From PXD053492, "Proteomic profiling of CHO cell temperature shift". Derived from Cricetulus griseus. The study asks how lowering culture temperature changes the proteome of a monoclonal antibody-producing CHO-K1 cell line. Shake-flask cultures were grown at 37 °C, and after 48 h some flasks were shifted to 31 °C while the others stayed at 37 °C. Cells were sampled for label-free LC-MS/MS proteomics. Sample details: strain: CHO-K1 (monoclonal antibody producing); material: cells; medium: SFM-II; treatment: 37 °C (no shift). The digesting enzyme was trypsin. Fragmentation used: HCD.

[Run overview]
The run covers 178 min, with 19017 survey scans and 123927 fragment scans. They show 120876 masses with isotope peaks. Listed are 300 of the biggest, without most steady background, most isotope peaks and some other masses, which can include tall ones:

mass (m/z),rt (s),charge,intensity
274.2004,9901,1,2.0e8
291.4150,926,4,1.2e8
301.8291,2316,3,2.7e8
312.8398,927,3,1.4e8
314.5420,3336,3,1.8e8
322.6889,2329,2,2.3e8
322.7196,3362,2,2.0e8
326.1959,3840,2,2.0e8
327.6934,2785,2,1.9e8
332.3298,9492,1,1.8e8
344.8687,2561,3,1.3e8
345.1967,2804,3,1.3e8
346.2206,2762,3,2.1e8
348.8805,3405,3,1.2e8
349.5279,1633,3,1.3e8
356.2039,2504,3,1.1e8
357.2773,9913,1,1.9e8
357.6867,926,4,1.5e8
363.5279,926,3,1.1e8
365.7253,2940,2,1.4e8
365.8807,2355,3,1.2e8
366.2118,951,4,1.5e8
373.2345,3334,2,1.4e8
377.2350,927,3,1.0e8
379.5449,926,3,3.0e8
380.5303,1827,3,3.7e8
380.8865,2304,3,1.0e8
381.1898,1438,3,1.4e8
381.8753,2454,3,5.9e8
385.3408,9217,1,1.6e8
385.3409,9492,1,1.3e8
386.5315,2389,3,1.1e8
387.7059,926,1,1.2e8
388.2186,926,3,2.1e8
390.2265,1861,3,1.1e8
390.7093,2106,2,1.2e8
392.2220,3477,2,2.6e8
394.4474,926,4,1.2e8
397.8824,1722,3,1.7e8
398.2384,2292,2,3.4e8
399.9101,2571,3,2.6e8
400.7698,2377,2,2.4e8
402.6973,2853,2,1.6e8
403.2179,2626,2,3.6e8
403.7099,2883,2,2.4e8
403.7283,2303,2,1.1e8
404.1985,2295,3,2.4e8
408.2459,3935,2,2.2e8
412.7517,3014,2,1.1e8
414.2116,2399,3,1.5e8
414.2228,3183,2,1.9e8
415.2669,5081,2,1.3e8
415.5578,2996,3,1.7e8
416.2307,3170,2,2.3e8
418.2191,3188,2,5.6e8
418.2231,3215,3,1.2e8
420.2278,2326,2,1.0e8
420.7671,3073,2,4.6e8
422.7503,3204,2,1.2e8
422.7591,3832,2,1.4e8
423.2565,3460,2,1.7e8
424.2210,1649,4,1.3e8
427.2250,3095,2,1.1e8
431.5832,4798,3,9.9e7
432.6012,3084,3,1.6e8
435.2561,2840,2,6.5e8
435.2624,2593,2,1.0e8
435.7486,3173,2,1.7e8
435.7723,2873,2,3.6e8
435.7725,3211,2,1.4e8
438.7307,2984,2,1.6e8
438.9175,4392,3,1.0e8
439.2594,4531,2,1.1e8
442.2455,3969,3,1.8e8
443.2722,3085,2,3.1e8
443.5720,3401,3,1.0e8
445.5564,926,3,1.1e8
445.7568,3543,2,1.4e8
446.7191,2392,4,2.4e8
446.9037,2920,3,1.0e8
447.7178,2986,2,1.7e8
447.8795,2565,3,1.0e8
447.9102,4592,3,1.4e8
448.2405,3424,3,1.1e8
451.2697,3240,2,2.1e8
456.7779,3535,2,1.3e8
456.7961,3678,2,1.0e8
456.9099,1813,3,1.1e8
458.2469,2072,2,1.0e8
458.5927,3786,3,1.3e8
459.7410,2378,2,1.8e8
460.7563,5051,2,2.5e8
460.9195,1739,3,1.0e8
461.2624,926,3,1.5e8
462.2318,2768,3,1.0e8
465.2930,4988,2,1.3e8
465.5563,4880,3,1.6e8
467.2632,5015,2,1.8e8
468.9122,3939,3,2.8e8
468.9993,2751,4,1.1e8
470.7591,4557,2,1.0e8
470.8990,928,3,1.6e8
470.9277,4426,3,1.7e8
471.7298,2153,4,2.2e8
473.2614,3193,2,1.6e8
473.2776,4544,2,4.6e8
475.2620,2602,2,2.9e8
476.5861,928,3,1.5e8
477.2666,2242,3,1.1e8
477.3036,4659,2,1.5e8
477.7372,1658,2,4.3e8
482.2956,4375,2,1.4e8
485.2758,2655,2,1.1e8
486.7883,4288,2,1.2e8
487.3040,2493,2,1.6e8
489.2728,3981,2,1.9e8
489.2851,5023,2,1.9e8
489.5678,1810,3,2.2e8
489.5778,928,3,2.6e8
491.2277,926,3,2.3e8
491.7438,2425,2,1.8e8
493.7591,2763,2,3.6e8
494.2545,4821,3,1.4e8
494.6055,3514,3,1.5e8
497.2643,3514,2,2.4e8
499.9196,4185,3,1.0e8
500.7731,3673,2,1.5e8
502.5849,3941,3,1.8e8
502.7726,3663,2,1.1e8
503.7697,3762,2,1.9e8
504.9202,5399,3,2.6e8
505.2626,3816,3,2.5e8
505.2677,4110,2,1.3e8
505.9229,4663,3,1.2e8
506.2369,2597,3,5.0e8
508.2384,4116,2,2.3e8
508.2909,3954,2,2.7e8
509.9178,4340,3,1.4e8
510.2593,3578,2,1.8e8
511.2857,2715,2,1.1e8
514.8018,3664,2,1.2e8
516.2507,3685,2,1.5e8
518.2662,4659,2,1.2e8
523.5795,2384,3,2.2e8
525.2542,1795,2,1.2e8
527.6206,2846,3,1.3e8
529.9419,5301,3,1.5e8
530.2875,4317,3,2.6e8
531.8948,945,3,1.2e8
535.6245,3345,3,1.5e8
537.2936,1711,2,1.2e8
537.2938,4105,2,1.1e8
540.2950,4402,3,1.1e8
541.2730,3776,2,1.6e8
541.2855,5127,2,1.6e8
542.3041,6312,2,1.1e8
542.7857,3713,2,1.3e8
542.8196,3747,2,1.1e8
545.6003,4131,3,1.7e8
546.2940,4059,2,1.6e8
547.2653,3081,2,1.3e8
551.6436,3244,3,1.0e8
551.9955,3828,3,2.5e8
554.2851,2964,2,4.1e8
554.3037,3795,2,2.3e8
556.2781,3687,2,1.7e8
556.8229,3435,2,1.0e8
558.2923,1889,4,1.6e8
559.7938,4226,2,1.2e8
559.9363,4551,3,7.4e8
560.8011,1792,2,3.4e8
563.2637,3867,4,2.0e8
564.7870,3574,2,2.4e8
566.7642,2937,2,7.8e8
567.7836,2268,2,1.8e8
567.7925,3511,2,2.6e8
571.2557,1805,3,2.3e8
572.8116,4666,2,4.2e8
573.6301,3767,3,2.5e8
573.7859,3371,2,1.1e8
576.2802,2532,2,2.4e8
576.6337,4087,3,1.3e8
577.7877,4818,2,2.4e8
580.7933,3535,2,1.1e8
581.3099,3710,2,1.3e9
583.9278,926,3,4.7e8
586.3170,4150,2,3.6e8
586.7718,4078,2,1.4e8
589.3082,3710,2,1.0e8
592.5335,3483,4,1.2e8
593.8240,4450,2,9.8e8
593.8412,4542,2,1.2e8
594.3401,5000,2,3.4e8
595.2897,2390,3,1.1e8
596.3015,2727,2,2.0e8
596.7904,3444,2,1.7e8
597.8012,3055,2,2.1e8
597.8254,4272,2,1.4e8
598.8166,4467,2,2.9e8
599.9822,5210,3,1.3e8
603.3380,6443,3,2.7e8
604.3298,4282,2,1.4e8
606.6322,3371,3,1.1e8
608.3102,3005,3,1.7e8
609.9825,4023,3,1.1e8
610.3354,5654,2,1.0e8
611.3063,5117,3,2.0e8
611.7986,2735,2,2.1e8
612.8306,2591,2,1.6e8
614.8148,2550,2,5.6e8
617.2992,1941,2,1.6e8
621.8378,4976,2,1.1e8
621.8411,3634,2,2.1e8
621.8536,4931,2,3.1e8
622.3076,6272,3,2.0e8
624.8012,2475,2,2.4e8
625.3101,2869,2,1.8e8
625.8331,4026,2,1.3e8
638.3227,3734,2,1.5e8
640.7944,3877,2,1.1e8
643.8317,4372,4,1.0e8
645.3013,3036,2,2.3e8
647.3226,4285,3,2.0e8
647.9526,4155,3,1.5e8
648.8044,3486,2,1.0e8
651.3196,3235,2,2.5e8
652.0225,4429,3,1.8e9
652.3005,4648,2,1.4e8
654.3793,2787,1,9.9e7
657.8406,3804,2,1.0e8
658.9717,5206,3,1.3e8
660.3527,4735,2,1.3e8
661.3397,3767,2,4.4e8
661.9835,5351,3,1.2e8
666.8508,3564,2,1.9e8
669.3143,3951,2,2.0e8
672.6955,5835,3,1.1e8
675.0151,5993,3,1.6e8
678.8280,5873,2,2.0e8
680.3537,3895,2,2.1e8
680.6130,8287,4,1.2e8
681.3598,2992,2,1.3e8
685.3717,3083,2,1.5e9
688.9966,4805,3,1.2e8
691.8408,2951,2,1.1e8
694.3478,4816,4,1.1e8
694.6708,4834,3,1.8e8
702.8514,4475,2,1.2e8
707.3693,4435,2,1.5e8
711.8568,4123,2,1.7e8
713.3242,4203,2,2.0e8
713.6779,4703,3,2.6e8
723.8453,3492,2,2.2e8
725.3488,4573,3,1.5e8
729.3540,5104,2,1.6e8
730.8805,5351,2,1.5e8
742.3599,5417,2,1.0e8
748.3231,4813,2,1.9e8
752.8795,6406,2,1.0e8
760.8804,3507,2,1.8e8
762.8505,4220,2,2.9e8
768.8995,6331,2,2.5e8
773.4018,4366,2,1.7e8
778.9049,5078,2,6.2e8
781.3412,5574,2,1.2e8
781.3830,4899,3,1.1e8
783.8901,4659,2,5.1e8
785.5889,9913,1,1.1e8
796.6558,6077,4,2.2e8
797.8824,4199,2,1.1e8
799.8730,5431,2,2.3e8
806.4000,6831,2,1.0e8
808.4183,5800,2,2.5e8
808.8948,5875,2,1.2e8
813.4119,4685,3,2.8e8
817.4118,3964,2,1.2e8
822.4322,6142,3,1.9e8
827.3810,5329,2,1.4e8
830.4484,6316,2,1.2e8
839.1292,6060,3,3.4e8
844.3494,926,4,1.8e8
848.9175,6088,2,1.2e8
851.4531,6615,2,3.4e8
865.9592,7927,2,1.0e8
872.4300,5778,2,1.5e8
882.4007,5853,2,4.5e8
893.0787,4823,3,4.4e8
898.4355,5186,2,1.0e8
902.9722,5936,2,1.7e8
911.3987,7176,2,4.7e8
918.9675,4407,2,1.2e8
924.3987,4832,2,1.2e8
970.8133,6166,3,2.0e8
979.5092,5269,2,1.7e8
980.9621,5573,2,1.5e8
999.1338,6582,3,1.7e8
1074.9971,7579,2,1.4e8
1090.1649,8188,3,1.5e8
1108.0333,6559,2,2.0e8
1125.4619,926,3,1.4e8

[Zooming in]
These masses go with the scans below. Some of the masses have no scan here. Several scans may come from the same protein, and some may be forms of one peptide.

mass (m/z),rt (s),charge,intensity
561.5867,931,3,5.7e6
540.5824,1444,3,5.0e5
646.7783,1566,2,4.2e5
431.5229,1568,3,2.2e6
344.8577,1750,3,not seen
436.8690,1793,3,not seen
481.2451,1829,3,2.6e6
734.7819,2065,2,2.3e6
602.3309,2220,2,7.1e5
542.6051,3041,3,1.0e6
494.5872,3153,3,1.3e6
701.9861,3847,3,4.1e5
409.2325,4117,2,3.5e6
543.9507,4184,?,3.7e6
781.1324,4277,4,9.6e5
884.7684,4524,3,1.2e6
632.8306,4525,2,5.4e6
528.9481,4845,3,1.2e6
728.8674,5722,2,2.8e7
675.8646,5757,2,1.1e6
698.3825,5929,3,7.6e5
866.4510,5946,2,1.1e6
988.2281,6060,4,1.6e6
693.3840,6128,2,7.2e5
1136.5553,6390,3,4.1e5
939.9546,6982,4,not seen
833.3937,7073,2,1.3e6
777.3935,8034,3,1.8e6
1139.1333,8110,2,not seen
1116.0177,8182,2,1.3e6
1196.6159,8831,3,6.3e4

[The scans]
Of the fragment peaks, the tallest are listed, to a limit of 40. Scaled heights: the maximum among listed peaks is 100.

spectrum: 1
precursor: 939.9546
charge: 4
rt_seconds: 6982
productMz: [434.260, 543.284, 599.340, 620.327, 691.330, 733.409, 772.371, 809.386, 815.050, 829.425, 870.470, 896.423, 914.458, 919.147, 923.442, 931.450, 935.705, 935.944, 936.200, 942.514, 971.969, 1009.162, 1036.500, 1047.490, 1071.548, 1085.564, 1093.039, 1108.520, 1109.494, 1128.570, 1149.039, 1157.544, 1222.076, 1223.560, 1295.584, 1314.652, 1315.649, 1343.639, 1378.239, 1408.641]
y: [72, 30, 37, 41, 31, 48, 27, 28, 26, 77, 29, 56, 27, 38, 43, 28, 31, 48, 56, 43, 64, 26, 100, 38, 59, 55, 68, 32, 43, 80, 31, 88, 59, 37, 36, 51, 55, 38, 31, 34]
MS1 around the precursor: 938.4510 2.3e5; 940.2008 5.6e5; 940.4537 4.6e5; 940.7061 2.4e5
Ions assigned:
ion	m/z
y4	434.26
y6 +AD	620.33
y7 +I	733.41
y8 +H	870.47
y10 +SQ	1085.56
y10²⁺	543.28
y16²⁺	914.46
y17²⁺ +D	971.97
y18²⁺ +E	1036.50
y18³⁺	691.33
y19²⁺ +L	1093.04
y20²⁺ +E	1157.54
y21²⁺ +E	1222.08
y21³⁺	815.05
y23²⁺ +GW	1343.64
b5	599.34
b7 +TE	829.43
b8 +L	942.51
b9 +E	1071.55
b10 +G	1128.57
b11 +W	1314.65
b28³⁺	1108.52
y20-NH3²⁺	1149.04
precursor-NH3⁴⁺	935.71
b11+i	1315.65
Candidates, best first:
  KIEDLTELEGWEELEDDEKEQISQHIADLSSK (0.99)

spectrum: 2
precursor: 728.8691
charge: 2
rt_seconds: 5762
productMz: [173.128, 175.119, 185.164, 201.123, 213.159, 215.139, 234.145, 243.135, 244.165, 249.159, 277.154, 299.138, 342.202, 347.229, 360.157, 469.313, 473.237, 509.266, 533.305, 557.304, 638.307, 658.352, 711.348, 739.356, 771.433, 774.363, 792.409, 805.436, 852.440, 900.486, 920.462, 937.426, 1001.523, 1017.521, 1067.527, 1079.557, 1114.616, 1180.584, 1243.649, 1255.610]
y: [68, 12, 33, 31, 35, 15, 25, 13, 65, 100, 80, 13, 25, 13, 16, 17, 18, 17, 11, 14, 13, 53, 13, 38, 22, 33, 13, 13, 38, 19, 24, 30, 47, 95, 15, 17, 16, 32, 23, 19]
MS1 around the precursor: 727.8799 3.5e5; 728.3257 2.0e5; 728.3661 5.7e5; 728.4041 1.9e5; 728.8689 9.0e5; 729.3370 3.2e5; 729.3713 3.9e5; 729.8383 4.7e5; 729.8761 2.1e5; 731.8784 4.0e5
Ions assigned:
ion	m/z
y2 +PK	244.17
y7	805.44
y8 +D	920.46
y9 +P	1017.52
y9²⁺	509.27
y10 +Y	1180.58
b2 +IY	277.15
a2	249.16
int. PDF	360.16
int. PDFI	473.24
Candidates, best first:
  IYYPDFIVSDPK (0.90)

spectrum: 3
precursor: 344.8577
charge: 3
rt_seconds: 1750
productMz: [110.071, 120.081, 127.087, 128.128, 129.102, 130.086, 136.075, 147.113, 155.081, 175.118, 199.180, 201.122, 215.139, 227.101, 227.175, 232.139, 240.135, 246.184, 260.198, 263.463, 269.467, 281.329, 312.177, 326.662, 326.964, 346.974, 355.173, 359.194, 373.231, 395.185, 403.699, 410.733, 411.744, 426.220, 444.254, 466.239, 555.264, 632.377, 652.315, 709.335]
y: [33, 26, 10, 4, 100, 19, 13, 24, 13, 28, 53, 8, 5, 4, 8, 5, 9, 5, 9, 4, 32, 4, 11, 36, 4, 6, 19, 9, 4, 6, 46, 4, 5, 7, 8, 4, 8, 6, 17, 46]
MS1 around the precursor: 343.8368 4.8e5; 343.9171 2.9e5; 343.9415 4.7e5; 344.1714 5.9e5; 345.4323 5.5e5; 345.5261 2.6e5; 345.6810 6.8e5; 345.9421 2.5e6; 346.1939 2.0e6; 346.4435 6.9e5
Ions assigned:
ion	m/z
y1 +R	175.12
y2 +H	312.18
y3 +N	426.22
y4 +E	555.26
y5 +P	652.32
y5²⁺	326.66
y6 +G	709.34
y6²⁺	355.17
y7²⁺ +P	403.70
y7³⁺	269.47
b2 +LL	227.18
y7-NH3²⁺	395.19
a2	199.18
int. PG-CO	127.09
int. PG	155.08
int. PE	227.10
imm. H	110.07
Candidates, best first:
  LLPGPENHR (0.99)

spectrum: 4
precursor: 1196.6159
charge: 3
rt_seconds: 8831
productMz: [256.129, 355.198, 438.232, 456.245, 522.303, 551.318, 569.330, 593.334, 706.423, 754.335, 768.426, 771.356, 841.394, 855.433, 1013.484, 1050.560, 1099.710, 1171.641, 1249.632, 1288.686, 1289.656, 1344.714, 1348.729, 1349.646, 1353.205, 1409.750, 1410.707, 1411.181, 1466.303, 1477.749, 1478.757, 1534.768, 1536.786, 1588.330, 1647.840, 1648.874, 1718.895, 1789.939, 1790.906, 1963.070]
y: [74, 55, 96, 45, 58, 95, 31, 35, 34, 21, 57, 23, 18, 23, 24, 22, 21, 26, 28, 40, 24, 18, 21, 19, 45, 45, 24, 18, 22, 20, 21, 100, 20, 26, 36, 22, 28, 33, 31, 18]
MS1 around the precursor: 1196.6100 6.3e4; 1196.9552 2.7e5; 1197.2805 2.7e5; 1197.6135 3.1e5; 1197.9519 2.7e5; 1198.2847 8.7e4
Ions assigned:
ion	m/z
y4	522.30
y5 +A	593.33
y6 +L	706.42
y11	1249.63
y12 +V	1348.73
y13 +E	1477.75
y14 +G	1534.77
y15 +L	1647.84
y16 +A	1718.90
y17 +A	1789.94
y29²⁺	1410.71
b3 +(ac)-AAA	256.13
b4 +V	355.20
b5 +T	456.25
b6 +L	569.33
b8 +QA	768.43
b5-H2O	438.23
b6-H2O	551.32
y13+i	1478.76
Candidates, best first:
  (ac)-AAAVTLQASPTASATATATAAALGEVEDEGLLASLFR (0.90)

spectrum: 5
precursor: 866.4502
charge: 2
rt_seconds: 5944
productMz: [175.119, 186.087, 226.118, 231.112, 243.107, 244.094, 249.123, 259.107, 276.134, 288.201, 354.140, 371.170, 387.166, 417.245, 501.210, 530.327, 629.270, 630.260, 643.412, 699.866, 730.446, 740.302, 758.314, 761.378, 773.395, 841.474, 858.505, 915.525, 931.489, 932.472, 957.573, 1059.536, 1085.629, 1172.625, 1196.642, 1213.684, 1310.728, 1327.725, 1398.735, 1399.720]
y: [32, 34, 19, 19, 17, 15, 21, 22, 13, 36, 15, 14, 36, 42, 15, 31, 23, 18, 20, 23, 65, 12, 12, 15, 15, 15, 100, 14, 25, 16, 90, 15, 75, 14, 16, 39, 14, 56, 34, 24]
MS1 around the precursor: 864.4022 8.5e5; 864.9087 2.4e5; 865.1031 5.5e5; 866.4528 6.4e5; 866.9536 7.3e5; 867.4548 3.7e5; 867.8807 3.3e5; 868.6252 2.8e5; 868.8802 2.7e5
Ions assigned:
ion	m/z
y1 +R	175.12
y2 +L	288.20
y3 +E	417.25
y4 +L	530.33
y5 +L	643.41
y6 +S	730.45
y7 +Q	858.51
y8 +V	957.57
y9 +Q	1085.63
y10 +Q	1213.68
y11 +N	1327.73
y7-NH3	841.47
b2-H2O	259.11
b3-H2O	387.17
b4-H2O	501.21
b5-H2O	629.27
b6-NH3	758.31
a2	249.12
int. QN	243.11
int. FQ	276.13
int. QNQ	371.17
Candidates, best first:
  EFQNQQVQSLLELR (0.99)

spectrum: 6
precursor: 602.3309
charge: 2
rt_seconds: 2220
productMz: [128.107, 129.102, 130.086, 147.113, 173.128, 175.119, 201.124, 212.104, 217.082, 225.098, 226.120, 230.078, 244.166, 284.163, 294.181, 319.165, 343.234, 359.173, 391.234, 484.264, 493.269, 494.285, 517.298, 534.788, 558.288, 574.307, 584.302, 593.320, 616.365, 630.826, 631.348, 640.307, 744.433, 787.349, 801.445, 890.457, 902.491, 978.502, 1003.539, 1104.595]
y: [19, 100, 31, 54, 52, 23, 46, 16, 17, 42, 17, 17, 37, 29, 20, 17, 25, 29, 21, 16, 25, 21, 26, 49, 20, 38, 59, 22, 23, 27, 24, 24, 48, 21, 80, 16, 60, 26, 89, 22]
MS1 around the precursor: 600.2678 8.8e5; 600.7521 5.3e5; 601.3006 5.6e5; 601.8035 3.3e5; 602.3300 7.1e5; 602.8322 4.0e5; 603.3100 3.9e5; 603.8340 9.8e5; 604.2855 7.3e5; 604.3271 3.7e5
Ions assigned:
ion	m/z
y1 +K	147.11
y3 +PV	343.23
y5 +SS	517.30
y6 +V	616.37
y7 +Q	744.43
y8 +G	801.45
y9 +T	902.49
y10 +T	1003.54
y11 +T	1104.60
b2 +VT	201.12
y1-H2O	129.10
y1-NH3	130.09
y10-H2O²⁺	493.27
b3-H2O	284.16
a2	173.13
precursor-H2O²⁺	593.32
Candidates, best first:
  VTTTGQVSSPVK (0.99)

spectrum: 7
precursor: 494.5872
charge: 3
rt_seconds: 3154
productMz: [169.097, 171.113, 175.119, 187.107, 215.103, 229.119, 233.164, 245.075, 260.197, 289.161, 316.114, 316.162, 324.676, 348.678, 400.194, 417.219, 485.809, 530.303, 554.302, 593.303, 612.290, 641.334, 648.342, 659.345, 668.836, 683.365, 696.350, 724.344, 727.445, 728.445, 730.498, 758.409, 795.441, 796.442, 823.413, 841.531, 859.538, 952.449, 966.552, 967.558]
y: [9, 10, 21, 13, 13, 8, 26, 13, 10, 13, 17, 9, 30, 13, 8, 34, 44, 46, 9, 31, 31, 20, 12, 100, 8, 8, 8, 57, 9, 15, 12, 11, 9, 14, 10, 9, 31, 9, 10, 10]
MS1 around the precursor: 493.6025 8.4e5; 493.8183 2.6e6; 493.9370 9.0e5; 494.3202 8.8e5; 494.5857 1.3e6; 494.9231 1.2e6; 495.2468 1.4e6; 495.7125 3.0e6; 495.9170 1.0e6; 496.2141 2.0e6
Ions assigned:
ion	m/z
y1 +R	175.12
y2 +N	289.16
y3 +Q	417.22
y4 +I	530.30
y5 +E	659.35
y6 +V	758.41
b5	593.30
b6 +M	724.34
b7 +V	823.41
b8 +E	952.45
y3-NH3	400.19
y5-H2O	641.33
a6	696.35
int. VE	229.12
Candidates, best first:
  LLHDNMVEIQNR (0.99)

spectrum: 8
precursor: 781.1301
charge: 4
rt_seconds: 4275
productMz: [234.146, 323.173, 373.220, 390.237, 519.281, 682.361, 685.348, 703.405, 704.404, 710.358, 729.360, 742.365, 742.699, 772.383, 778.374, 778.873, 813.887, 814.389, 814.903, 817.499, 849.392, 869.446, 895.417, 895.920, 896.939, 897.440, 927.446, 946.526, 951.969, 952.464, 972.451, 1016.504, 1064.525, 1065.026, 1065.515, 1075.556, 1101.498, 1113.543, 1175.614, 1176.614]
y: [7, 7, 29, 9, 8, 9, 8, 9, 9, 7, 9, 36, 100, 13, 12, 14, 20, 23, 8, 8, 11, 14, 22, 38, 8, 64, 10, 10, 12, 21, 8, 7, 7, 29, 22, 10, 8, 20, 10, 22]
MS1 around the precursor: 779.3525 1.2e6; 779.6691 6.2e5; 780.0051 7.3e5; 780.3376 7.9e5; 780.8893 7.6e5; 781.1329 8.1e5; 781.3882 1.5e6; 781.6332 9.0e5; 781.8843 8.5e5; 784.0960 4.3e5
Ions assigned:
ion	m/z
y3 +PTR	373.22
y12²⁺	685.35
y14²⁺ +AD	778.37
y15²⁺ +A	813.89
y16²⁺ +Y	895.42
y17²⁺ +L	951.97
y19²⁺ +PQ	1064.53
y20³⁺ +P	742.37
b6	682.36
b8 +SQ	897.44
a8	869.45
int. QPP	323.17
y14²⁺+i	778.87
y15²⁺+i	814.39
y16²⁺+i	895.92
y17²⁺+i	952.46
Candidates, best first:
  IRGPEESQPPQLYAADEDELPAARDPTR (0.90)

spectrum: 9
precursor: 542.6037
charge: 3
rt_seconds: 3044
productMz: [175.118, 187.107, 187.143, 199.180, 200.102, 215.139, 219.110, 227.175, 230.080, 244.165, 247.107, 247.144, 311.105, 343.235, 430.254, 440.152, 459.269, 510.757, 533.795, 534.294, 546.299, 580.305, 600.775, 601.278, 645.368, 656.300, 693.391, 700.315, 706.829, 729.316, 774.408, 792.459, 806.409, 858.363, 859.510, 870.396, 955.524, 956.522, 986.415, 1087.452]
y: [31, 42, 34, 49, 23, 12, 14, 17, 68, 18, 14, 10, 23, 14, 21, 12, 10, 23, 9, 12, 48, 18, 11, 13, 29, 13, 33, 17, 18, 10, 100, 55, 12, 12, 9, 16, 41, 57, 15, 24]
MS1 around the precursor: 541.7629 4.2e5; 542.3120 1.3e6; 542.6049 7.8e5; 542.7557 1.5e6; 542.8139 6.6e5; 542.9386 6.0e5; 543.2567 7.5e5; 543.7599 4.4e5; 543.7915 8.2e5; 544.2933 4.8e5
Ions assigned:
ion	m/z
y1 +R	175.12
y5	729.32
y6 +E	858.36
y7 +Q	986.42
y8 +T	1087.45
y9²⁺ +L	600.78
y11²⁺ +AQ	700.32
b2 +LL	227.18
y10-NH3²⁺	656.30
a2	199.18
y9²⁺+i	601.28
Candidates, best first:
  LLAQLTQEC(cam)QEHR (0.99)

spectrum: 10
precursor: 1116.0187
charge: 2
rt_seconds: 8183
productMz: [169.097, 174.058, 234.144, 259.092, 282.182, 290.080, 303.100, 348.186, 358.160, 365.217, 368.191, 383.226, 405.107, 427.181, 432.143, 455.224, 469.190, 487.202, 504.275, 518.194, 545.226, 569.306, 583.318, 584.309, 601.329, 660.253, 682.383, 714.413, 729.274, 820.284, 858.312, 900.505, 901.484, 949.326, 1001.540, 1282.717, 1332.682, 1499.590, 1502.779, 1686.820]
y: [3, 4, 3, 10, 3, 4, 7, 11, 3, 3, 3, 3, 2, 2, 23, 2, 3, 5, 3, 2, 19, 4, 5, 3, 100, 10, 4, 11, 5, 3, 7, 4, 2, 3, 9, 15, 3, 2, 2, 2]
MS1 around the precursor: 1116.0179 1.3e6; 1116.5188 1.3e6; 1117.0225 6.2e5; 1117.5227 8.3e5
Ions assigned:
ion	m/z
y2 +SK	234.14
y3 +N	348.19
y5 +GV	504.28
y6 +P	601.33
y7 +I	714.41
y9 +TW	1001.54
y12 +PAI	1282.72
y15 +DC(cam)E	1686.82
b1 +(ac)-M	174.06
b2 +E	303.10
b3 +E	432.14
b4 +L	545.23
b5 +D	660.25
b6 +C(cam)	820.28
b7 +E	949.33
y6-H2O	583.32
y6-NH3	584.31
int. PA	169.10
int. EE	259.09
int. PAI	282.18
int. C(cam)E	290.08
int. ELD	358.16
int. PGVN	368.19
int. PAIT	383.23
int. DC(cam)E	405.11
int. PGVNS	455.22
int. EELD	487.20
int. ELDC(cam)	518.19
int. PAITW	569.31
Candidates, best first:
  (ac)-MEELDC(cam)EPAITWIPGVNSK (0.99)

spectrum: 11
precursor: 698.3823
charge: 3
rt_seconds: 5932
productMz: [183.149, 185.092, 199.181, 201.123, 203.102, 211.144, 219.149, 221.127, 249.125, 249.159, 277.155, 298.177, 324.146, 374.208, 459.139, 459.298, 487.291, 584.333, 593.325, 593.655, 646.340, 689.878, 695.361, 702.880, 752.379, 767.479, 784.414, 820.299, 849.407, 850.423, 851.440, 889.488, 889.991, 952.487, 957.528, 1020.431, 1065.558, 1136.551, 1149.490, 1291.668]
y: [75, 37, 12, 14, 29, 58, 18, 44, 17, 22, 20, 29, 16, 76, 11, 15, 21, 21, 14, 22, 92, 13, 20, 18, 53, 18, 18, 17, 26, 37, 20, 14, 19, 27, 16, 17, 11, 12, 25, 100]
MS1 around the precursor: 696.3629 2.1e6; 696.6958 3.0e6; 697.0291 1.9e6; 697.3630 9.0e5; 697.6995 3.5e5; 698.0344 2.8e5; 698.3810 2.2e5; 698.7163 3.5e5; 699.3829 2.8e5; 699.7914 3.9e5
Ions assigned:
ion	m/z
y6	695.36
y7 +G	752.38
y8 +V	851.44
y9 +T	952.49
y12 +PEI	1291.67
y12²⁺	646.34
y13²⁺ +L	702.88
y14²⁺ +Y	784.41
y16²⁺ +PI	889.49
y16³⁺	593.33
b2 +TT	203.10
b2-H2O	185.09
b3-H2O	298.18
int. PIY	374.21
int. IPIY	487.29
y16³⁺+i	593.66
y16²⁺+i	889.99
Candidates, best first:
  TTIPIYLPEITVGPHQGTR (0.99)

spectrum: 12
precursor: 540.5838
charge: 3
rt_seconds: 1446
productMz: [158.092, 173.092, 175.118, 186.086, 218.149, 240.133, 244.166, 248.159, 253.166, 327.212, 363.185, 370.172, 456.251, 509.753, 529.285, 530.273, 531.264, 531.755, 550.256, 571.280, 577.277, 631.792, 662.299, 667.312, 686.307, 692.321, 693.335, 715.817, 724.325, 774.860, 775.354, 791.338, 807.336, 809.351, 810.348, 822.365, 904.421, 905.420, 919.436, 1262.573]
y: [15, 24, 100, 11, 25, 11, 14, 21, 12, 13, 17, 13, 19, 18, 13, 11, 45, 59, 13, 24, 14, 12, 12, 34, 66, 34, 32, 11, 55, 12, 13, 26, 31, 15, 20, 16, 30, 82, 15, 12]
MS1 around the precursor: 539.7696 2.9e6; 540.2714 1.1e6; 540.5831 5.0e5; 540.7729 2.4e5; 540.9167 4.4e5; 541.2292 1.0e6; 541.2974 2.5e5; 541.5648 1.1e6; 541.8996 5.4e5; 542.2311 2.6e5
Ions assigned:
ion	m/z
y2 +AK	218.15
y6	662.30
y7 +E	791.34
y8 +K	919.44
y9²⁺ +V	509.75
y11 +ED	1262.57
y11²⁺	631.79
y12²⁺ +A	667.31
y13²⁺ +N	724.33
y14²⁺ +T	774.86
b2 +AT	173.09
y13-NH3²⁺	715.82
Candidates, best first:
  ATNAEDVKEEEGEAK (0.99)
Further peaks fit a co-eluting peptide: RVAEDDEDDDVDTK/3 at m/z 541.23, with y2 248.16, b3 327.21, y3 363.19, b5 571.28, b6 686.31, y7 807.34

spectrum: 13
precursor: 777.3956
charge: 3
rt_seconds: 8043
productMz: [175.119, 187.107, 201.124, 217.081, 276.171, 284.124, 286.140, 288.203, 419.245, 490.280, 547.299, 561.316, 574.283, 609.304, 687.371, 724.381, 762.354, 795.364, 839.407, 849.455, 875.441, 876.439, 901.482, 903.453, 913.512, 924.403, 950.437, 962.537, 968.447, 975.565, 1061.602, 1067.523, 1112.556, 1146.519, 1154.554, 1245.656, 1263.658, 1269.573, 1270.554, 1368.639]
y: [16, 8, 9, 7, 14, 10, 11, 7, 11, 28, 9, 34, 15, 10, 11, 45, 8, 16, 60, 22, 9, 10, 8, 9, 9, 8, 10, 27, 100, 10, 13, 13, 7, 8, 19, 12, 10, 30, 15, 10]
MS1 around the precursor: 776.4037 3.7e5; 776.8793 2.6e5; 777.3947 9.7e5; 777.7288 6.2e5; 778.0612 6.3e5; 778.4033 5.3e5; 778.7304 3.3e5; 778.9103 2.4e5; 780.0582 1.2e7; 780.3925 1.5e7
Ions assigned:
ion	m/z
y1 +R	175.12
y2 +L	288.20
y3 +M	419.25
y4 +A	490.28
y5 +A	561.32
y6 +Y	724.38
y7 +D	839.41
y8 +E	968.45
y9 +V	1067.52
y10 +S	1154.55
y11 +D	1269.57
y12 +V	1368.64
b2 +FK	276.17
b7	849.46
b8 +I	962.54
b9 +V	1061.60
b11 +DS	1263.66
y8-H2O	950.44
b11-H2O	1245.66
b15-H2O²⁺	876.44
int. SV	187.11
int. TV	201.12
int. PFTVE	574.28
int. PFTVEI	687.37
Candidates, best first:
  FKPFTVEIVDSVEDYAAMLR (0.99)

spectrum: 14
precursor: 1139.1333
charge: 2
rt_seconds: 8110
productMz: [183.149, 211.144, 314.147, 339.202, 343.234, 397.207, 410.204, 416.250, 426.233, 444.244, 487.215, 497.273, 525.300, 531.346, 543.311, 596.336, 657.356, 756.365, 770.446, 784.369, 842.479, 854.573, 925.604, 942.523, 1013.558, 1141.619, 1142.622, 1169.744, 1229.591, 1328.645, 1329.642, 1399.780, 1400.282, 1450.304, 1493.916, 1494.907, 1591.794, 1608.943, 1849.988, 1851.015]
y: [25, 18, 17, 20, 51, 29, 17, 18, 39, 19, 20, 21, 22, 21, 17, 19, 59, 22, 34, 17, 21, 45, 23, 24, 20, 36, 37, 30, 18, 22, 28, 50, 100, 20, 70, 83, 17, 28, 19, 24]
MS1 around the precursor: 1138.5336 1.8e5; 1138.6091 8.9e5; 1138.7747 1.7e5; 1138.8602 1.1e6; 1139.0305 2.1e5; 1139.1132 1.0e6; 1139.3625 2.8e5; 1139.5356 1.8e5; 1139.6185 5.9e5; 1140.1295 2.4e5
Ions assigned:
ion	m/z
y5	531.35
y8 +PLI	854.57
y9 +A	925.60
y11 +ML	1169.74
y14 +PQV	1493.92
y15 +D	1608.94
y17 +NQ	1851.02
b4	314.15
b8	784.37
b5-NH3	410.20
a8	756.37
y14+i	1494.91
Candidates, best first:
  GAANINQDPQVMLAPLISIALK (0.90)

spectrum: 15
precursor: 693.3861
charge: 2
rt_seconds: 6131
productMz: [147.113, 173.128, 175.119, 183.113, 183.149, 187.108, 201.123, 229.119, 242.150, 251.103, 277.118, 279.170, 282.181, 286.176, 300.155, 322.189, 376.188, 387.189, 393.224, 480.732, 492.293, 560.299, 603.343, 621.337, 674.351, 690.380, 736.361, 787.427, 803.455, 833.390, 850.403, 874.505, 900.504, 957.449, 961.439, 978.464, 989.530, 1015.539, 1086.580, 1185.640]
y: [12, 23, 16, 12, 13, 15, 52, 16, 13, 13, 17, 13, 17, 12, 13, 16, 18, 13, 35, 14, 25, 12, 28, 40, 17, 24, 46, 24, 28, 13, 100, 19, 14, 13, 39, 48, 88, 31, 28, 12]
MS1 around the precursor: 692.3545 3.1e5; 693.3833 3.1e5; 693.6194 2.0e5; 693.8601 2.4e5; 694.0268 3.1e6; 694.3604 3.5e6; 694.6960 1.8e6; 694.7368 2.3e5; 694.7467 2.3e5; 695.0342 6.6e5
Ions assigned:
ion	m/z
y1 +K	147.11
y5	560.30
y6 +N	674.35
y7 +I	787.43
y8 +I	900.50
y9 +D	1015.54
y10 +A	1086.58
y11 +V	1185.64
b2 +IS	201.12
y3-NH3	387.19
b2-H2O	183.11
b3-H2O	282.18
a2	173.13
int. ADI	300.16
Candidates, best first:
  ISVADIINGVQEK (0.99)

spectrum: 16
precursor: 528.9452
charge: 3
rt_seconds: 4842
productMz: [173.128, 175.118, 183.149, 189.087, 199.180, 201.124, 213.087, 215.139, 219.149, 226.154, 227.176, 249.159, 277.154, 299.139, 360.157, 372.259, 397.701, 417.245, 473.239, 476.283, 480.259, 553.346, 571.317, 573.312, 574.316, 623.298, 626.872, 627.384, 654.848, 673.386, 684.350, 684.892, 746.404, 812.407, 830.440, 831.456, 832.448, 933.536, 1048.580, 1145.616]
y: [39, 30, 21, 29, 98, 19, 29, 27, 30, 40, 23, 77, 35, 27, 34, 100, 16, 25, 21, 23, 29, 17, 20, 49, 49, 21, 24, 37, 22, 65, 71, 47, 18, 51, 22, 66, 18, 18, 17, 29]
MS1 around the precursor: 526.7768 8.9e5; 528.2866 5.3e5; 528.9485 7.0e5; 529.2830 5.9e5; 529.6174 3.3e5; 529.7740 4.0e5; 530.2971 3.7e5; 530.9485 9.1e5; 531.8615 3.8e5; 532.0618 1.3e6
Against scan 2, this peptide measures about 128.09 Da heavier. Shared peaks include that scan's b2. Moved by the same mass, divided by the ion's charge: that scan's y2 to 372.26 (y3 here), y7 to 933.54 (y8 here), y9 to 1145.62 (y10 here), y9²⁺ to 573.31 (y10²⁺ here).
Ions assigned:
ion	m/z
y3 +PKK	372.26
y5 +SD	574.32
y6 +V	673.39
y8 +FI	933.54
y10 +PD	1145.62
y10²⁺	573.31
y11²⁺ +Y	654.85
b2 +IY	277.15
a2	249.16
int. PDF	360.16
int. PDFI	473.24
Candidates, best first:
  IYYPDFIVSDPKK (0.99)

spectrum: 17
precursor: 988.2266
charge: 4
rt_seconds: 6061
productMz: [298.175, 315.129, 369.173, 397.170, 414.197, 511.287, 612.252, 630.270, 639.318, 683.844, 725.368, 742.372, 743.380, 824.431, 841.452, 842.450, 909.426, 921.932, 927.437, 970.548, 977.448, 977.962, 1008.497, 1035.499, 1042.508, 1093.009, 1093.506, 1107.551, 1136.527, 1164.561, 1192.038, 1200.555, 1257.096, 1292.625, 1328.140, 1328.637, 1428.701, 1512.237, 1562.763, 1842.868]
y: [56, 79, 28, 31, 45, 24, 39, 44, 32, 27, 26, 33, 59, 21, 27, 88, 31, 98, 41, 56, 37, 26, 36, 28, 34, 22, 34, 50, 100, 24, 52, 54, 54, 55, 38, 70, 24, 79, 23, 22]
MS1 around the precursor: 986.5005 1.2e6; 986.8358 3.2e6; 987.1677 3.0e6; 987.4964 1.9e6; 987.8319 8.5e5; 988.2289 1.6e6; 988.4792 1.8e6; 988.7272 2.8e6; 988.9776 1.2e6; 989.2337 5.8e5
Ions assigned:
ion	m/z
y16	1842.87
y16²⁺	921.93
y18²⁺ +VQ	1035.50
y19²⁺ +D	1093.01
y20²⁺ +S	1136.53
y21²⁺ +Q	1200.56
y22²⁺ +L	1257.10
y23²⁺ +A	1292.63
y24²⁺ +A	1328.14
y28²⁺	1512.24
y28³⁺	1008.50
y29²⁺ +T	1562.76
y31³⁺ +PV	1107.55
b3 +QDA	315.13
b4 +V	414.20
b6 +SE	630.27
b9 +PVT	927.44
y17-NH3²⁺	977.45
y21-NH3²⁺	1192.04
b4-NH3	397.17
b9-H2O	909.43
b12-H2O	1164.56
int. PVT	298.18
int. PASLAA	511.29
y19²⁺+i	1093.51
y24²⁺+i	1328.64
Candidates, best first:
  QDAVSEPVTPASLAALQSDVQPVGHDYVEEVRNDEGK (0.90)

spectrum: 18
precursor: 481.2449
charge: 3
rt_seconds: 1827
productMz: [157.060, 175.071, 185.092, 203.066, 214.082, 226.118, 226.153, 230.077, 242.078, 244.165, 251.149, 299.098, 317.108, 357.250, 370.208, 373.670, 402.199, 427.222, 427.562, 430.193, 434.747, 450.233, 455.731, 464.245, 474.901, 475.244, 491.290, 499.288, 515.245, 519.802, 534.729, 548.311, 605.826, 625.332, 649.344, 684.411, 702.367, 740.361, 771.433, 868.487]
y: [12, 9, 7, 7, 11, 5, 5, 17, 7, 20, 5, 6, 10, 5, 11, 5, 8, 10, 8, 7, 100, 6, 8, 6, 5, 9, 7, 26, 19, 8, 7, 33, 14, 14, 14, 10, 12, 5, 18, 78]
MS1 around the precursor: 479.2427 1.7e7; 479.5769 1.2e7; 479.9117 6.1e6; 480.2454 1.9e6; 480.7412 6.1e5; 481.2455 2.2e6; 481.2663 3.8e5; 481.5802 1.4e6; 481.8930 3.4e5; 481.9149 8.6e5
Ions assigned:
ion	m/z
y2 +PK	244.17
y5 +PSA	499.29
y7 +GK	684.41
y8 +S	771.43
y9 +P	868.49
y9²⁺	434.75
y10²⁺ +L	491.29
y11²⁺ +G	519.80
y12²⁺ +G	548.31
y13²⁺ +D	605.83
y14²⁺ +S	649.34
y2-H2O	226.15
b3-H2O	214.08
precursor-H2O³⁺	475.24
int. SS-H2O	157.06
int. SS	175.07
int. PS	185.09
int. SD	203.07
int. DGG	230.08
int. SDGG	317.11
int. PSGK	370.21
Candidates, best first:
  GSSDGGLPSGKPSAPK (0.99)
Further peaks fit a co-eluting peptide: KAEGEPQEESPLK/3 at m/z 481.24, with y3 357.25, b5 515.25, y6 702.37, b7 740.36

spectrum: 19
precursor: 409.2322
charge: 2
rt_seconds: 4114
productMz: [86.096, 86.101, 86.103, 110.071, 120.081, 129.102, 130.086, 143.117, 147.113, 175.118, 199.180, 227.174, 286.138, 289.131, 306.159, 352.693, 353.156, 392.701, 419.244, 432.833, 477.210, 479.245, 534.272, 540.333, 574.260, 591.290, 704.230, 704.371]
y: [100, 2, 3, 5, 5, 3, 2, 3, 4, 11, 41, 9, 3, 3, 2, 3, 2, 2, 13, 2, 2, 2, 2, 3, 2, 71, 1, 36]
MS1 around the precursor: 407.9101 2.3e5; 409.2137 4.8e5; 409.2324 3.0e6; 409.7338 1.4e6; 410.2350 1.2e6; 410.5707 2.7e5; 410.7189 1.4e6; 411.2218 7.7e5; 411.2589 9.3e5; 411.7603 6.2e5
Ions assigned:
ion	m/z
y1 +R	175.12
y2 +M	306.16
y3 +L	419.24
y4 +D	534.27
y5 +G	591.29
y6 +L	704.37
y6²⁺	352.69
b2 +IL	227.17
y2-NH3	289.13
y5-NH3	574.26
a2	199.18
int. LGD	286.14
imm. L/I	86.10
Candidates, best first:
  ILGDLMR (0.99)

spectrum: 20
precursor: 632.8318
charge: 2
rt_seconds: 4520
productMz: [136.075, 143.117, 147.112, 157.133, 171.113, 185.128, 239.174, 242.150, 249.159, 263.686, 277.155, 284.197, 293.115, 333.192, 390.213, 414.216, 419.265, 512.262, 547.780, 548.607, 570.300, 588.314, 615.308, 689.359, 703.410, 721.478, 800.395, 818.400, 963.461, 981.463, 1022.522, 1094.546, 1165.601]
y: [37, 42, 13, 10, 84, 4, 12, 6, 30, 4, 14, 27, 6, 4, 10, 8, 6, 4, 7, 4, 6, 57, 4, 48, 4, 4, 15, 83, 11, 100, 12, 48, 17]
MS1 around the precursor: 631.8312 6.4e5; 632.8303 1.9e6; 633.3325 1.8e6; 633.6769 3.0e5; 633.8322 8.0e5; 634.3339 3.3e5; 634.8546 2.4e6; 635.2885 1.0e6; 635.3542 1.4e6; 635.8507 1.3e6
Ions assigned:
ion	m/z
y1 +K	147.11
y2 +W	333.19
y3 +G	390.21
y5 +PT	588.31
y6 +T	689.36
y7 +E	818.40
y8 +Y	981.46
y9 +L	1094.55
y9²⁺	547.78
y10 +A	1165.60
b2 +VA	171.11
b3 +L	284.20
y5-H2O	570.30
y7-H2O	800.40
y8-H2O	963.46
a2	143.12
int. AL-CO	157.13
int. AL	185.13
int. LY-CO	249.16
int. LY	277.16
int. YE	293.12
imm. Y	136.08
Candidates, best first:
  VALYETPTGWK (0.99)

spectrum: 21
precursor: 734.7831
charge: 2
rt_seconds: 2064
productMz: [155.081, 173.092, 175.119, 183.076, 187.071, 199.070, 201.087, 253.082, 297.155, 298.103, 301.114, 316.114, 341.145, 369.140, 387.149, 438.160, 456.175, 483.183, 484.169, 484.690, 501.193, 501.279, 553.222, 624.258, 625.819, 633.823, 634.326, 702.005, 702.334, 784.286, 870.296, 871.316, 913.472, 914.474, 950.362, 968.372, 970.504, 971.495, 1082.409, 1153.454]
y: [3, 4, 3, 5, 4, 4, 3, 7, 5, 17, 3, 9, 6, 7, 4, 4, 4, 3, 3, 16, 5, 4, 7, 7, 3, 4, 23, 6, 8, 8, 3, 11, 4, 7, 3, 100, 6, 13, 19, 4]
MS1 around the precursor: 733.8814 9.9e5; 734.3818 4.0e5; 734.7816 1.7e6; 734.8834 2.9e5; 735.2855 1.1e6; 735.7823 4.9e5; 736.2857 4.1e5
Ions assigned:
ion	m/z
y1 +R	175.12
y4 +SMC(cam)	553.22
y5 +A	624.26
y6 +C(cam)	784.29
y7 +S	871.32
y8 +P	968.37
y8²⁺	484.69
y9 +N	1082.41
y10 +A	1153.45
b2 +EA	201.09
b3 +D	316.11
b4 +A	387.15
b5 +N	501.19
y8-H2O	950.36
b2-H2O	183.08
b3-H2O	298.10
b4-H2O	369.14
b5-H2O	483.18
b5-NH3	484.17
a2	173.09
int. AD	187.07
int. DAN	301.11
Candidates, best first:
  EADANPSC(cam)ASMC(cam)R (0.99)

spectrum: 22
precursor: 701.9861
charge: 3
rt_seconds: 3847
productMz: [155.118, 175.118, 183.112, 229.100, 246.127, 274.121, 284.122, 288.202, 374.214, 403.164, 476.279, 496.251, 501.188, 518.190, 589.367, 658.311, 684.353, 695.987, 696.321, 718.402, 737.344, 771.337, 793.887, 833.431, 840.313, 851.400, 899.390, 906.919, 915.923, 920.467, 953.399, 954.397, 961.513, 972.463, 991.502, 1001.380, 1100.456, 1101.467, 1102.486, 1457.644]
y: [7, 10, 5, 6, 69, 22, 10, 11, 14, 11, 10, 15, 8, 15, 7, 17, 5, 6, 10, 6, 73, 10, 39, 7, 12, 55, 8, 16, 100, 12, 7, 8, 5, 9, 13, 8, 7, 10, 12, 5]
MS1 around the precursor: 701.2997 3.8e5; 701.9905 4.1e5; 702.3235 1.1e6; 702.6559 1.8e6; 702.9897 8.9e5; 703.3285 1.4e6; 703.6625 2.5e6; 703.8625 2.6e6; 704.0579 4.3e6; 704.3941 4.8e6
Ions assigned:
ion	m/z
y1 +R	175.12
y3 +AQ	374.21
y10	1102.49
y12²⁺ +GR	658.31
y14²⁺ +AS	737.34
y15²⁺ +L	793.89
y16²⁺ +D	851.40
y17²⁺ +E	915.92
y18²⁺ +L	972.46
b2 +C(cam)L	274.12
b3 +E	403.16
b4 +D	518.19
y17-H2O²⁺	906.92
b7-H2O	771.34
a2	246.13
precursor-H2O³⁺	695.99
precursor-H2O³⁺+i	696.32
Candidates, best first:
  C(cam)LEDLASGRPGC(cam)GELDAQR (0.99)

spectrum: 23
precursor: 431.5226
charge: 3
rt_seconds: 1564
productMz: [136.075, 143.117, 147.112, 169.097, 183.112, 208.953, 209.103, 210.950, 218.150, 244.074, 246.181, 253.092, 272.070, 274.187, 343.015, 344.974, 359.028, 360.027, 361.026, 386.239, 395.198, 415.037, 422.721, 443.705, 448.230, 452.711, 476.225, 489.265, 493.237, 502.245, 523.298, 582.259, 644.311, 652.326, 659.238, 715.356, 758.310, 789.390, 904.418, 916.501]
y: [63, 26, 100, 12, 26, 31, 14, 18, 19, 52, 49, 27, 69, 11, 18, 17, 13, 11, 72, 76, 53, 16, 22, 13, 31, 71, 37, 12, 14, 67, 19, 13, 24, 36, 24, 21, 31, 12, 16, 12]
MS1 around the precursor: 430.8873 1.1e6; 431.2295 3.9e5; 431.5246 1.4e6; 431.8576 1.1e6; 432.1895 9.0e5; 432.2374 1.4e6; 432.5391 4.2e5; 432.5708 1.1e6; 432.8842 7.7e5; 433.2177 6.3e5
Ions assigned:
ion	m/z
y1 +K	147.11
y2 +V	246.18
y4 +NE	489.27
y5 +Y	652.33
y6 +H	789.39
y6²⁺	395.20
y7 +D	904.42
y7²⁺	452.71
y8²⁺ +V	502.25
y9²⁺ +C(cam)	582.26
y7-H2O²⁺	443.71
y8-H2O²⁺	493.24
b2-H2O	272.07
int. DH	253.09
imm. Y	136.08
Candidates, best first:
  EC(cam)VDHYNEVK (0.99)

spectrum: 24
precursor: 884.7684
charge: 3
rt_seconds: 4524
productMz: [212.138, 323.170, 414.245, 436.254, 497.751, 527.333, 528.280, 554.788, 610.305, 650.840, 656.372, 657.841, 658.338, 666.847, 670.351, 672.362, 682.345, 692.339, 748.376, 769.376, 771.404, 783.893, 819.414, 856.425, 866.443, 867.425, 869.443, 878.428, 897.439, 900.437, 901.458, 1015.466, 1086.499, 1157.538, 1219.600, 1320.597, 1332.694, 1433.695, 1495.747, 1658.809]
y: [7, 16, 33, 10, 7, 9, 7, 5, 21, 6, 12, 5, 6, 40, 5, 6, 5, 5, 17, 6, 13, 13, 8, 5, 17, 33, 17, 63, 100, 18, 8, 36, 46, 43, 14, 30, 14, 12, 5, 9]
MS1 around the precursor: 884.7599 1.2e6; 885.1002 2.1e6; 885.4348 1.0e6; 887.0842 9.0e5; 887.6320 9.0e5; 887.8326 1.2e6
Ions assigned:
ion	m/z
y4	414.25
y5 +L	527.33
y6 +E	656.37
y7 +D	771.40
y8 +E	900.44
y9 +D	1015.47
y10 +A	1086.50
y11 +A	1157.54
y12 +Y	1320.60
y13 +L	1433.70
y15 +PQ	1658.81
y16²⁺ +P	878.43
b6	682.35
b7 +S	769.38
b8 +Q	897.44
b9²⁺ +P	497.75
b11 +PQ	1219.60
b11²⁺	610.31
b12 +L	1332.69
b12²⁺	666.85
b13 +Y	1495.75
b13²⁺	748.38
b14²⁺ +A	783.89
b15²⁺ +A	819.41
b12-H2O²⁺	657.84
b12-NH3²⁺	658.34
a8	869.44
int. QPP	323.17
int. PPQL	436.25
int. PPQLYA	670.35
Candidates, best first:
  IRGPEESQPPQLYAADEDELPAAR (0.99)

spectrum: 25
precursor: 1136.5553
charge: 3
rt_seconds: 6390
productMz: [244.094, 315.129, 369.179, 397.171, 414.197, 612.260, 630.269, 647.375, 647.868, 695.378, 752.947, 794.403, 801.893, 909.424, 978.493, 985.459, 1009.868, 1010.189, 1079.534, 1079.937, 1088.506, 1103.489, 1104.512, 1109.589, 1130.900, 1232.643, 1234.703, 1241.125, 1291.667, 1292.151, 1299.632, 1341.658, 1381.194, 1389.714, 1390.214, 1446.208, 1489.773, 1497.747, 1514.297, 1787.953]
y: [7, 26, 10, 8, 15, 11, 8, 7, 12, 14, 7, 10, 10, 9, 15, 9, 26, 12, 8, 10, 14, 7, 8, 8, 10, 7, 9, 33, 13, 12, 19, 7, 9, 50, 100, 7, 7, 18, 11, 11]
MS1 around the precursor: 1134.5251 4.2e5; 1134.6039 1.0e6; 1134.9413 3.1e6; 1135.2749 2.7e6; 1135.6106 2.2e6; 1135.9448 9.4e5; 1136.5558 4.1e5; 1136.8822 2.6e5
Ions assigned:
ion	m/z
y6	794.40
y7 +D	909.42
y11	1299.63
y23²⁺	1241.13
y26²⁺ +PVT	1389.71
y28²⁺ +SE	1497.75
b2 +QD	244.09
b3 +A	315.13
b4 +V	414.20
b6 +SE	630.27
y26-NH3²⁺	1381.19
b4-NH3	397.17
b6-H2O	612.26
precursor-NH3³⁺	1130.90
y26²⁺+i	1390.21
Candidates, best first:
  QDAVSEPVTPASLAALQ(deam)SDVQPVGHDYVEEVR (0.45)
  QDAVSEPVTPASLAALQSDVQ(deam)PVGHDYVEEVR (0.35)

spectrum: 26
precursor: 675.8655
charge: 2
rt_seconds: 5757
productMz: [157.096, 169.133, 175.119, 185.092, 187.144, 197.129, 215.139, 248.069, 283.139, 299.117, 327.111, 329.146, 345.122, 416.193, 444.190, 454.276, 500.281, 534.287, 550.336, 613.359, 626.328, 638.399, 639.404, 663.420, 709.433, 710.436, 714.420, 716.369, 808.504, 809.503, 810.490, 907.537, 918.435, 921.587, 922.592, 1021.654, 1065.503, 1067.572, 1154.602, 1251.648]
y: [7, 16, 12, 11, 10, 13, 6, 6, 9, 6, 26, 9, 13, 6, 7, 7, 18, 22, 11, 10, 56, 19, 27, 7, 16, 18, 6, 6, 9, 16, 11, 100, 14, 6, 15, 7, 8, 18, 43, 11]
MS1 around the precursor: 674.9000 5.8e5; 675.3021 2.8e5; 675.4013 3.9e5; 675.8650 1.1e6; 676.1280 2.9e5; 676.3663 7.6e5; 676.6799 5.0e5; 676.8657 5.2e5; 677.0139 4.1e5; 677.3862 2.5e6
Ions assigned:
ion	m/z
y1 +R	175.12
y4 +YIV	550.34
y5 +I	663.42
y6 +F	810.49
y7 +P	907.54
y7²⁺	454.28
y8 +C(cam)	1067.57
y8²⁺	534.29
y9 +S	1154.60
y10 +P	1251.65
y10²⁺	626.33
b2 +VP	197.13
b4 +SC(cam)	444.19
a2	169.13
a4	416.19
int. PS-CO	157.10
int. PS	185.09
int. SC(cam)	248.07
int. PSC(cam)-H2O	327.11
int. PSC(cam)	345.12
Candidates, best first:
  VPSC(cam)PFIYIVR (0.99)

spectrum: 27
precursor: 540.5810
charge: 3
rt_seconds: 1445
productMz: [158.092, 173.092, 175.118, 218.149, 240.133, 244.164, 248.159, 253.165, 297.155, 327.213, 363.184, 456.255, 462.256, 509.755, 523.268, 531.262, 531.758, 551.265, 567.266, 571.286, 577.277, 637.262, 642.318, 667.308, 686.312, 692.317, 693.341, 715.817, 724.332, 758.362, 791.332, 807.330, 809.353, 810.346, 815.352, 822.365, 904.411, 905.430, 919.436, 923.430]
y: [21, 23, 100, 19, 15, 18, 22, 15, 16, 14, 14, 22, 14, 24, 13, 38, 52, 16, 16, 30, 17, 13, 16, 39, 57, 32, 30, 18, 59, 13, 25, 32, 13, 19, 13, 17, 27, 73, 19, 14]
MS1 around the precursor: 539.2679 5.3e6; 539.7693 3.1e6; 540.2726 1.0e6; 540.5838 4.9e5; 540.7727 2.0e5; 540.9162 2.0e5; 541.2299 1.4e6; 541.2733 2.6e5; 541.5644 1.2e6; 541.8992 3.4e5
The same precursor as scan 12 and at about the same time. The peaks in common include scan 12's b2, y2, y7, y8, y9²⁺, y12²⁺ and y13²⁺.
Ions assigned:
ion	m/z
y2 +AK	218.15
y7	791.33
y8 +K	919.44
y9²⁺ +V	509.76
y10²⁺ +D	567.27
y12²⁺ +AE	667.31
y13²⁺ +N	724.33
b2 +AT	173.09
y13-NH3²⁺	715.82
Candidates, best first:
  ATNAEDVKEEEGEAK (0.99)
Further peaks fit a co-eluting peptide: RVAEDDEDDDVDTK/3 at m/z 541.23, with y2 248.16, b3 327.21, y3 363.18, b4 456.26, y4 462.26, b5 571.29, y5 577.28, b6 686.31, y7 807.33, b7 815.35

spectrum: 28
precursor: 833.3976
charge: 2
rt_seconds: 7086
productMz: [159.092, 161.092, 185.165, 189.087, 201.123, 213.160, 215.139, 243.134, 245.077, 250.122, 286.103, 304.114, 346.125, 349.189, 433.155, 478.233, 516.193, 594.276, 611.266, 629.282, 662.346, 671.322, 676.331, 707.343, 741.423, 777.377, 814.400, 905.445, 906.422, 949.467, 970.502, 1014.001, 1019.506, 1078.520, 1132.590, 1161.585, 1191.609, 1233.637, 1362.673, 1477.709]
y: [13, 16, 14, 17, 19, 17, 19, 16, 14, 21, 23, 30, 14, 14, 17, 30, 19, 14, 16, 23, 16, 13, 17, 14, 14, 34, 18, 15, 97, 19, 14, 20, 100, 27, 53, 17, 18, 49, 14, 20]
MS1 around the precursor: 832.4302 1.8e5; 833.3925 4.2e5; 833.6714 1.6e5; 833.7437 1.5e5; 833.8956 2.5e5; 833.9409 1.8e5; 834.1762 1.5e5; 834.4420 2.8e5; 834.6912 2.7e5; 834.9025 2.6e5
Ions assigned:
ion	m/z
y2 +CK	250.12
y3 +V	349.19
y4 +E	478.23
y6 +AI	662.35
y7 +D	777.38
y8 +E	906.42
y9 +L	1019.51
y10 +L	1132.59
y11 +T	1233.64
y12 +E	1362.67
y13 +D	1477.71
b2 +TS	189.09
b3 +D	304.11
b4 +E	433.16
b3-H2O	286.10
b5-H2O	516.19
b6-H2O	629.28
a2	161.09
int. TL	215.14
int. LE	243.13
int. DE	245.08
int. DET	346.13
Candidates, best first:
  TSDETLLEDAIEVCK (0.99)

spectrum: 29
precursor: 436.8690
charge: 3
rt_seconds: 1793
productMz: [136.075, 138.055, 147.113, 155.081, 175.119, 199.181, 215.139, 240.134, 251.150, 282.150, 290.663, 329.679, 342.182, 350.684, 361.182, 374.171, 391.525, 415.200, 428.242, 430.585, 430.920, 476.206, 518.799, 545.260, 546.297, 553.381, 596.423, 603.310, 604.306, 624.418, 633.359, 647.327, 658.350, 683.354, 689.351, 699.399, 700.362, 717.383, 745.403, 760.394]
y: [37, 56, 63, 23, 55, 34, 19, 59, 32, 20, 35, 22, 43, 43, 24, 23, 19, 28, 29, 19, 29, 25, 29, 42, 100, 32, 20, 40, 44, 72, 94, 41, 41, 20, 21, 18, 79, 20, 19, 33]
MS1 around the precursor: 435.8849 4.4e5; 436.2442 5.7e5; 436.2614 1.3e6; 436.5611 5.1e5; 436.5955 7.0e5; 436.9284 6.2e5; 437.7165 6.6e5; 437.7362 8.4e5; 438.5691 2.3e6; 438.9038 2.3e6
Ions assigned: -
Candidates, best first: no confident match

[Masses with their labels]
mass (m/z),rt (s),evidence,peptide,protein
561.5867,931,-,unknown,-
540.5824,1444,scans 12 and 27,ATNAEDVKEEEGEAK,Plcb3
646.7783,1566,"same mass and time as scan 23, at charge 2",EC(cam)VDHYNEVK,"NADH dehydrogenase [ubiquinone] 1 alpha subcomplex subunit 10, mitochondrial (G3H4S4)"
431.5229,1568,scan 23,EC(cam)VDHYNEVK,"NADH dehydrogenase [ubiquinone] 1 alpha subcomplex subunit 10, mitochondrial (G3H4S4)"
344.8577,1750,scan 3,LLPGPENHR,Pelp1
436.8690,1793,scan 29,unknown,-
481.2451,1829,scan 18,GSSDGGLPSGKPSAPK,Pelp1
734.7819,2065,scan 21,EADANPSC(cam)ASMC(cam)R,Nup85
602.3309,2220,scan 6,VTTTGQVSSPVK,Lig3
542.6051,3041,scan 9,LLAQLTQEC(cam)QEHR,Plcb3
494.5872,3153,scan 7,LLHDNMVEIQNR,Lig3
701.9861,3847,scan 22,C(cam)LEDLASGRPGC(cam)GELDAQR,Nup85
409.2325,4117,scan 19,ILGDLMR,Nup85
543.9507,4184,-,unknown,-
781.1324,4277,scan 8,IRGPEESQPPQLYAADEDELPAARDPTR,Exosc6
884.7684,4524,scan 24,IRGPEESQPPQLYAADEDELPAAR,Exosc6
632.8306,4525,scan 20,VALYETPTGWK,Pgm1
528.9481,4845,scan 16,IYYPDFIVSDPKK,Lig3
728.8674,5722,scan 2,IYYPDFIVSDPK,Lig3
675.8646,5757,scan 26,VPSC(cam)PFIYIVR,Nup85
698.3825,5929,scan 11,TTIPIYLPEITVGPHQGTR,"NADH dehydrogenase [ubiquinone] 1 alpha subcomplex subunit 10, mitochondrial (G3H4S4)"
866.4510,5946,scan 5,EFQNQQVQSLLELR,Plcb3
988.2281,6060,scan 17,QDAVSEPVTPASLAALQSDVQPVGHDYVEEVRNDEGK,Zfr
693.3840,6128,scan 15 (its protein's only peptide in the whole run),ISVADIINGVQEK,MGAT5 (rests on one peptide)
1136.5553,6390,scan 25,QDAVSEPVTPASLAALQ(deam)SDVQPVGHDYVEEVR (only a guess),"Zfr, if the peptide is right"
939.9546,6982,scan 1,KIEDLTELEGWEELEDDEKEQISQHIADLSSK,Lig3
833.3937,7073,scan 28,TSDETLLEDAIEVCK,Ubiquitin carboxyl-terminal hydrolase (A0A8C2QH26)
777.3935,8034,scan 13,FKPFTVEIVDSVEDYAAMLR,Pgm1
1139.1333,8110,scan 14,GAANINQDPQVMLAPLISIALK,Pgm1
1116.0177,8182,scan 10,(ac)-MEELDC(cam)EPAITWIPGVNSK,Nup85
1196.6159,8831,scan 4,(ac)-AAAVTLQASPTASATATATAAALGEVEDEGLLASLFR,Conserved oligomeric Golgi complex subunit 8 (G3I010)

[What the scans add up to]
- Scans 1, 2, 6, 7 and 16: 5 peptides of DNA ligase (Lig3, G3GTU1). These scans cover residues 157-188, 203-214, 617-628 and 767-779 of its 1014 residues.
- Scans 3 and 18: 2 peptides of Proline-, glutamic acid- and leucine-rich protein 1 (Pelp1, A0A8C2LCM9). These scans cover residues 481-496 and 741-749 of its 1141 residues.
- Scans 5, 9, 12 and 27: 3 peptides of 1-phosphatidylinositol 4,5-bisphosphate phosphodiesterase (Plcb3, A0A8C2MC97). These scans cover residues 1014-1028, 1032-1045 and 1167-1179 of its 1233 residues.
- Scans 8 and 24: 2 peptides of Exosome complex component MTR3 (Exosc6, A0A8C2LEA3). These scans cover residues 8-35 of its 272 residues.
- Scans 10, 19, 21, 22 and 26: 5 peptides of Nuclear pore complex protein Nup85 (Nup85, A0A9J7GBW9). These scans cover residues 1-19, 49-59, 220-239 and 604-622 of its 657 residues.
- Scans 11 and 23: 2 peptides of NADH dehydrogenase [ubiquinone] 1 alpha subcomplex subunit 10, mitochondrial (I79_005285, G3H4S4). These scans cover residues 147-156 and 273-291 of its 320 residues.
- Scans 13, 14 and 20: 3 peptides of Phosphoglucomutase-1 (Pgm1, A0A8C2N9R4). These scans cover residues 181-200, 350-360 and 524-545 of its 562 residues.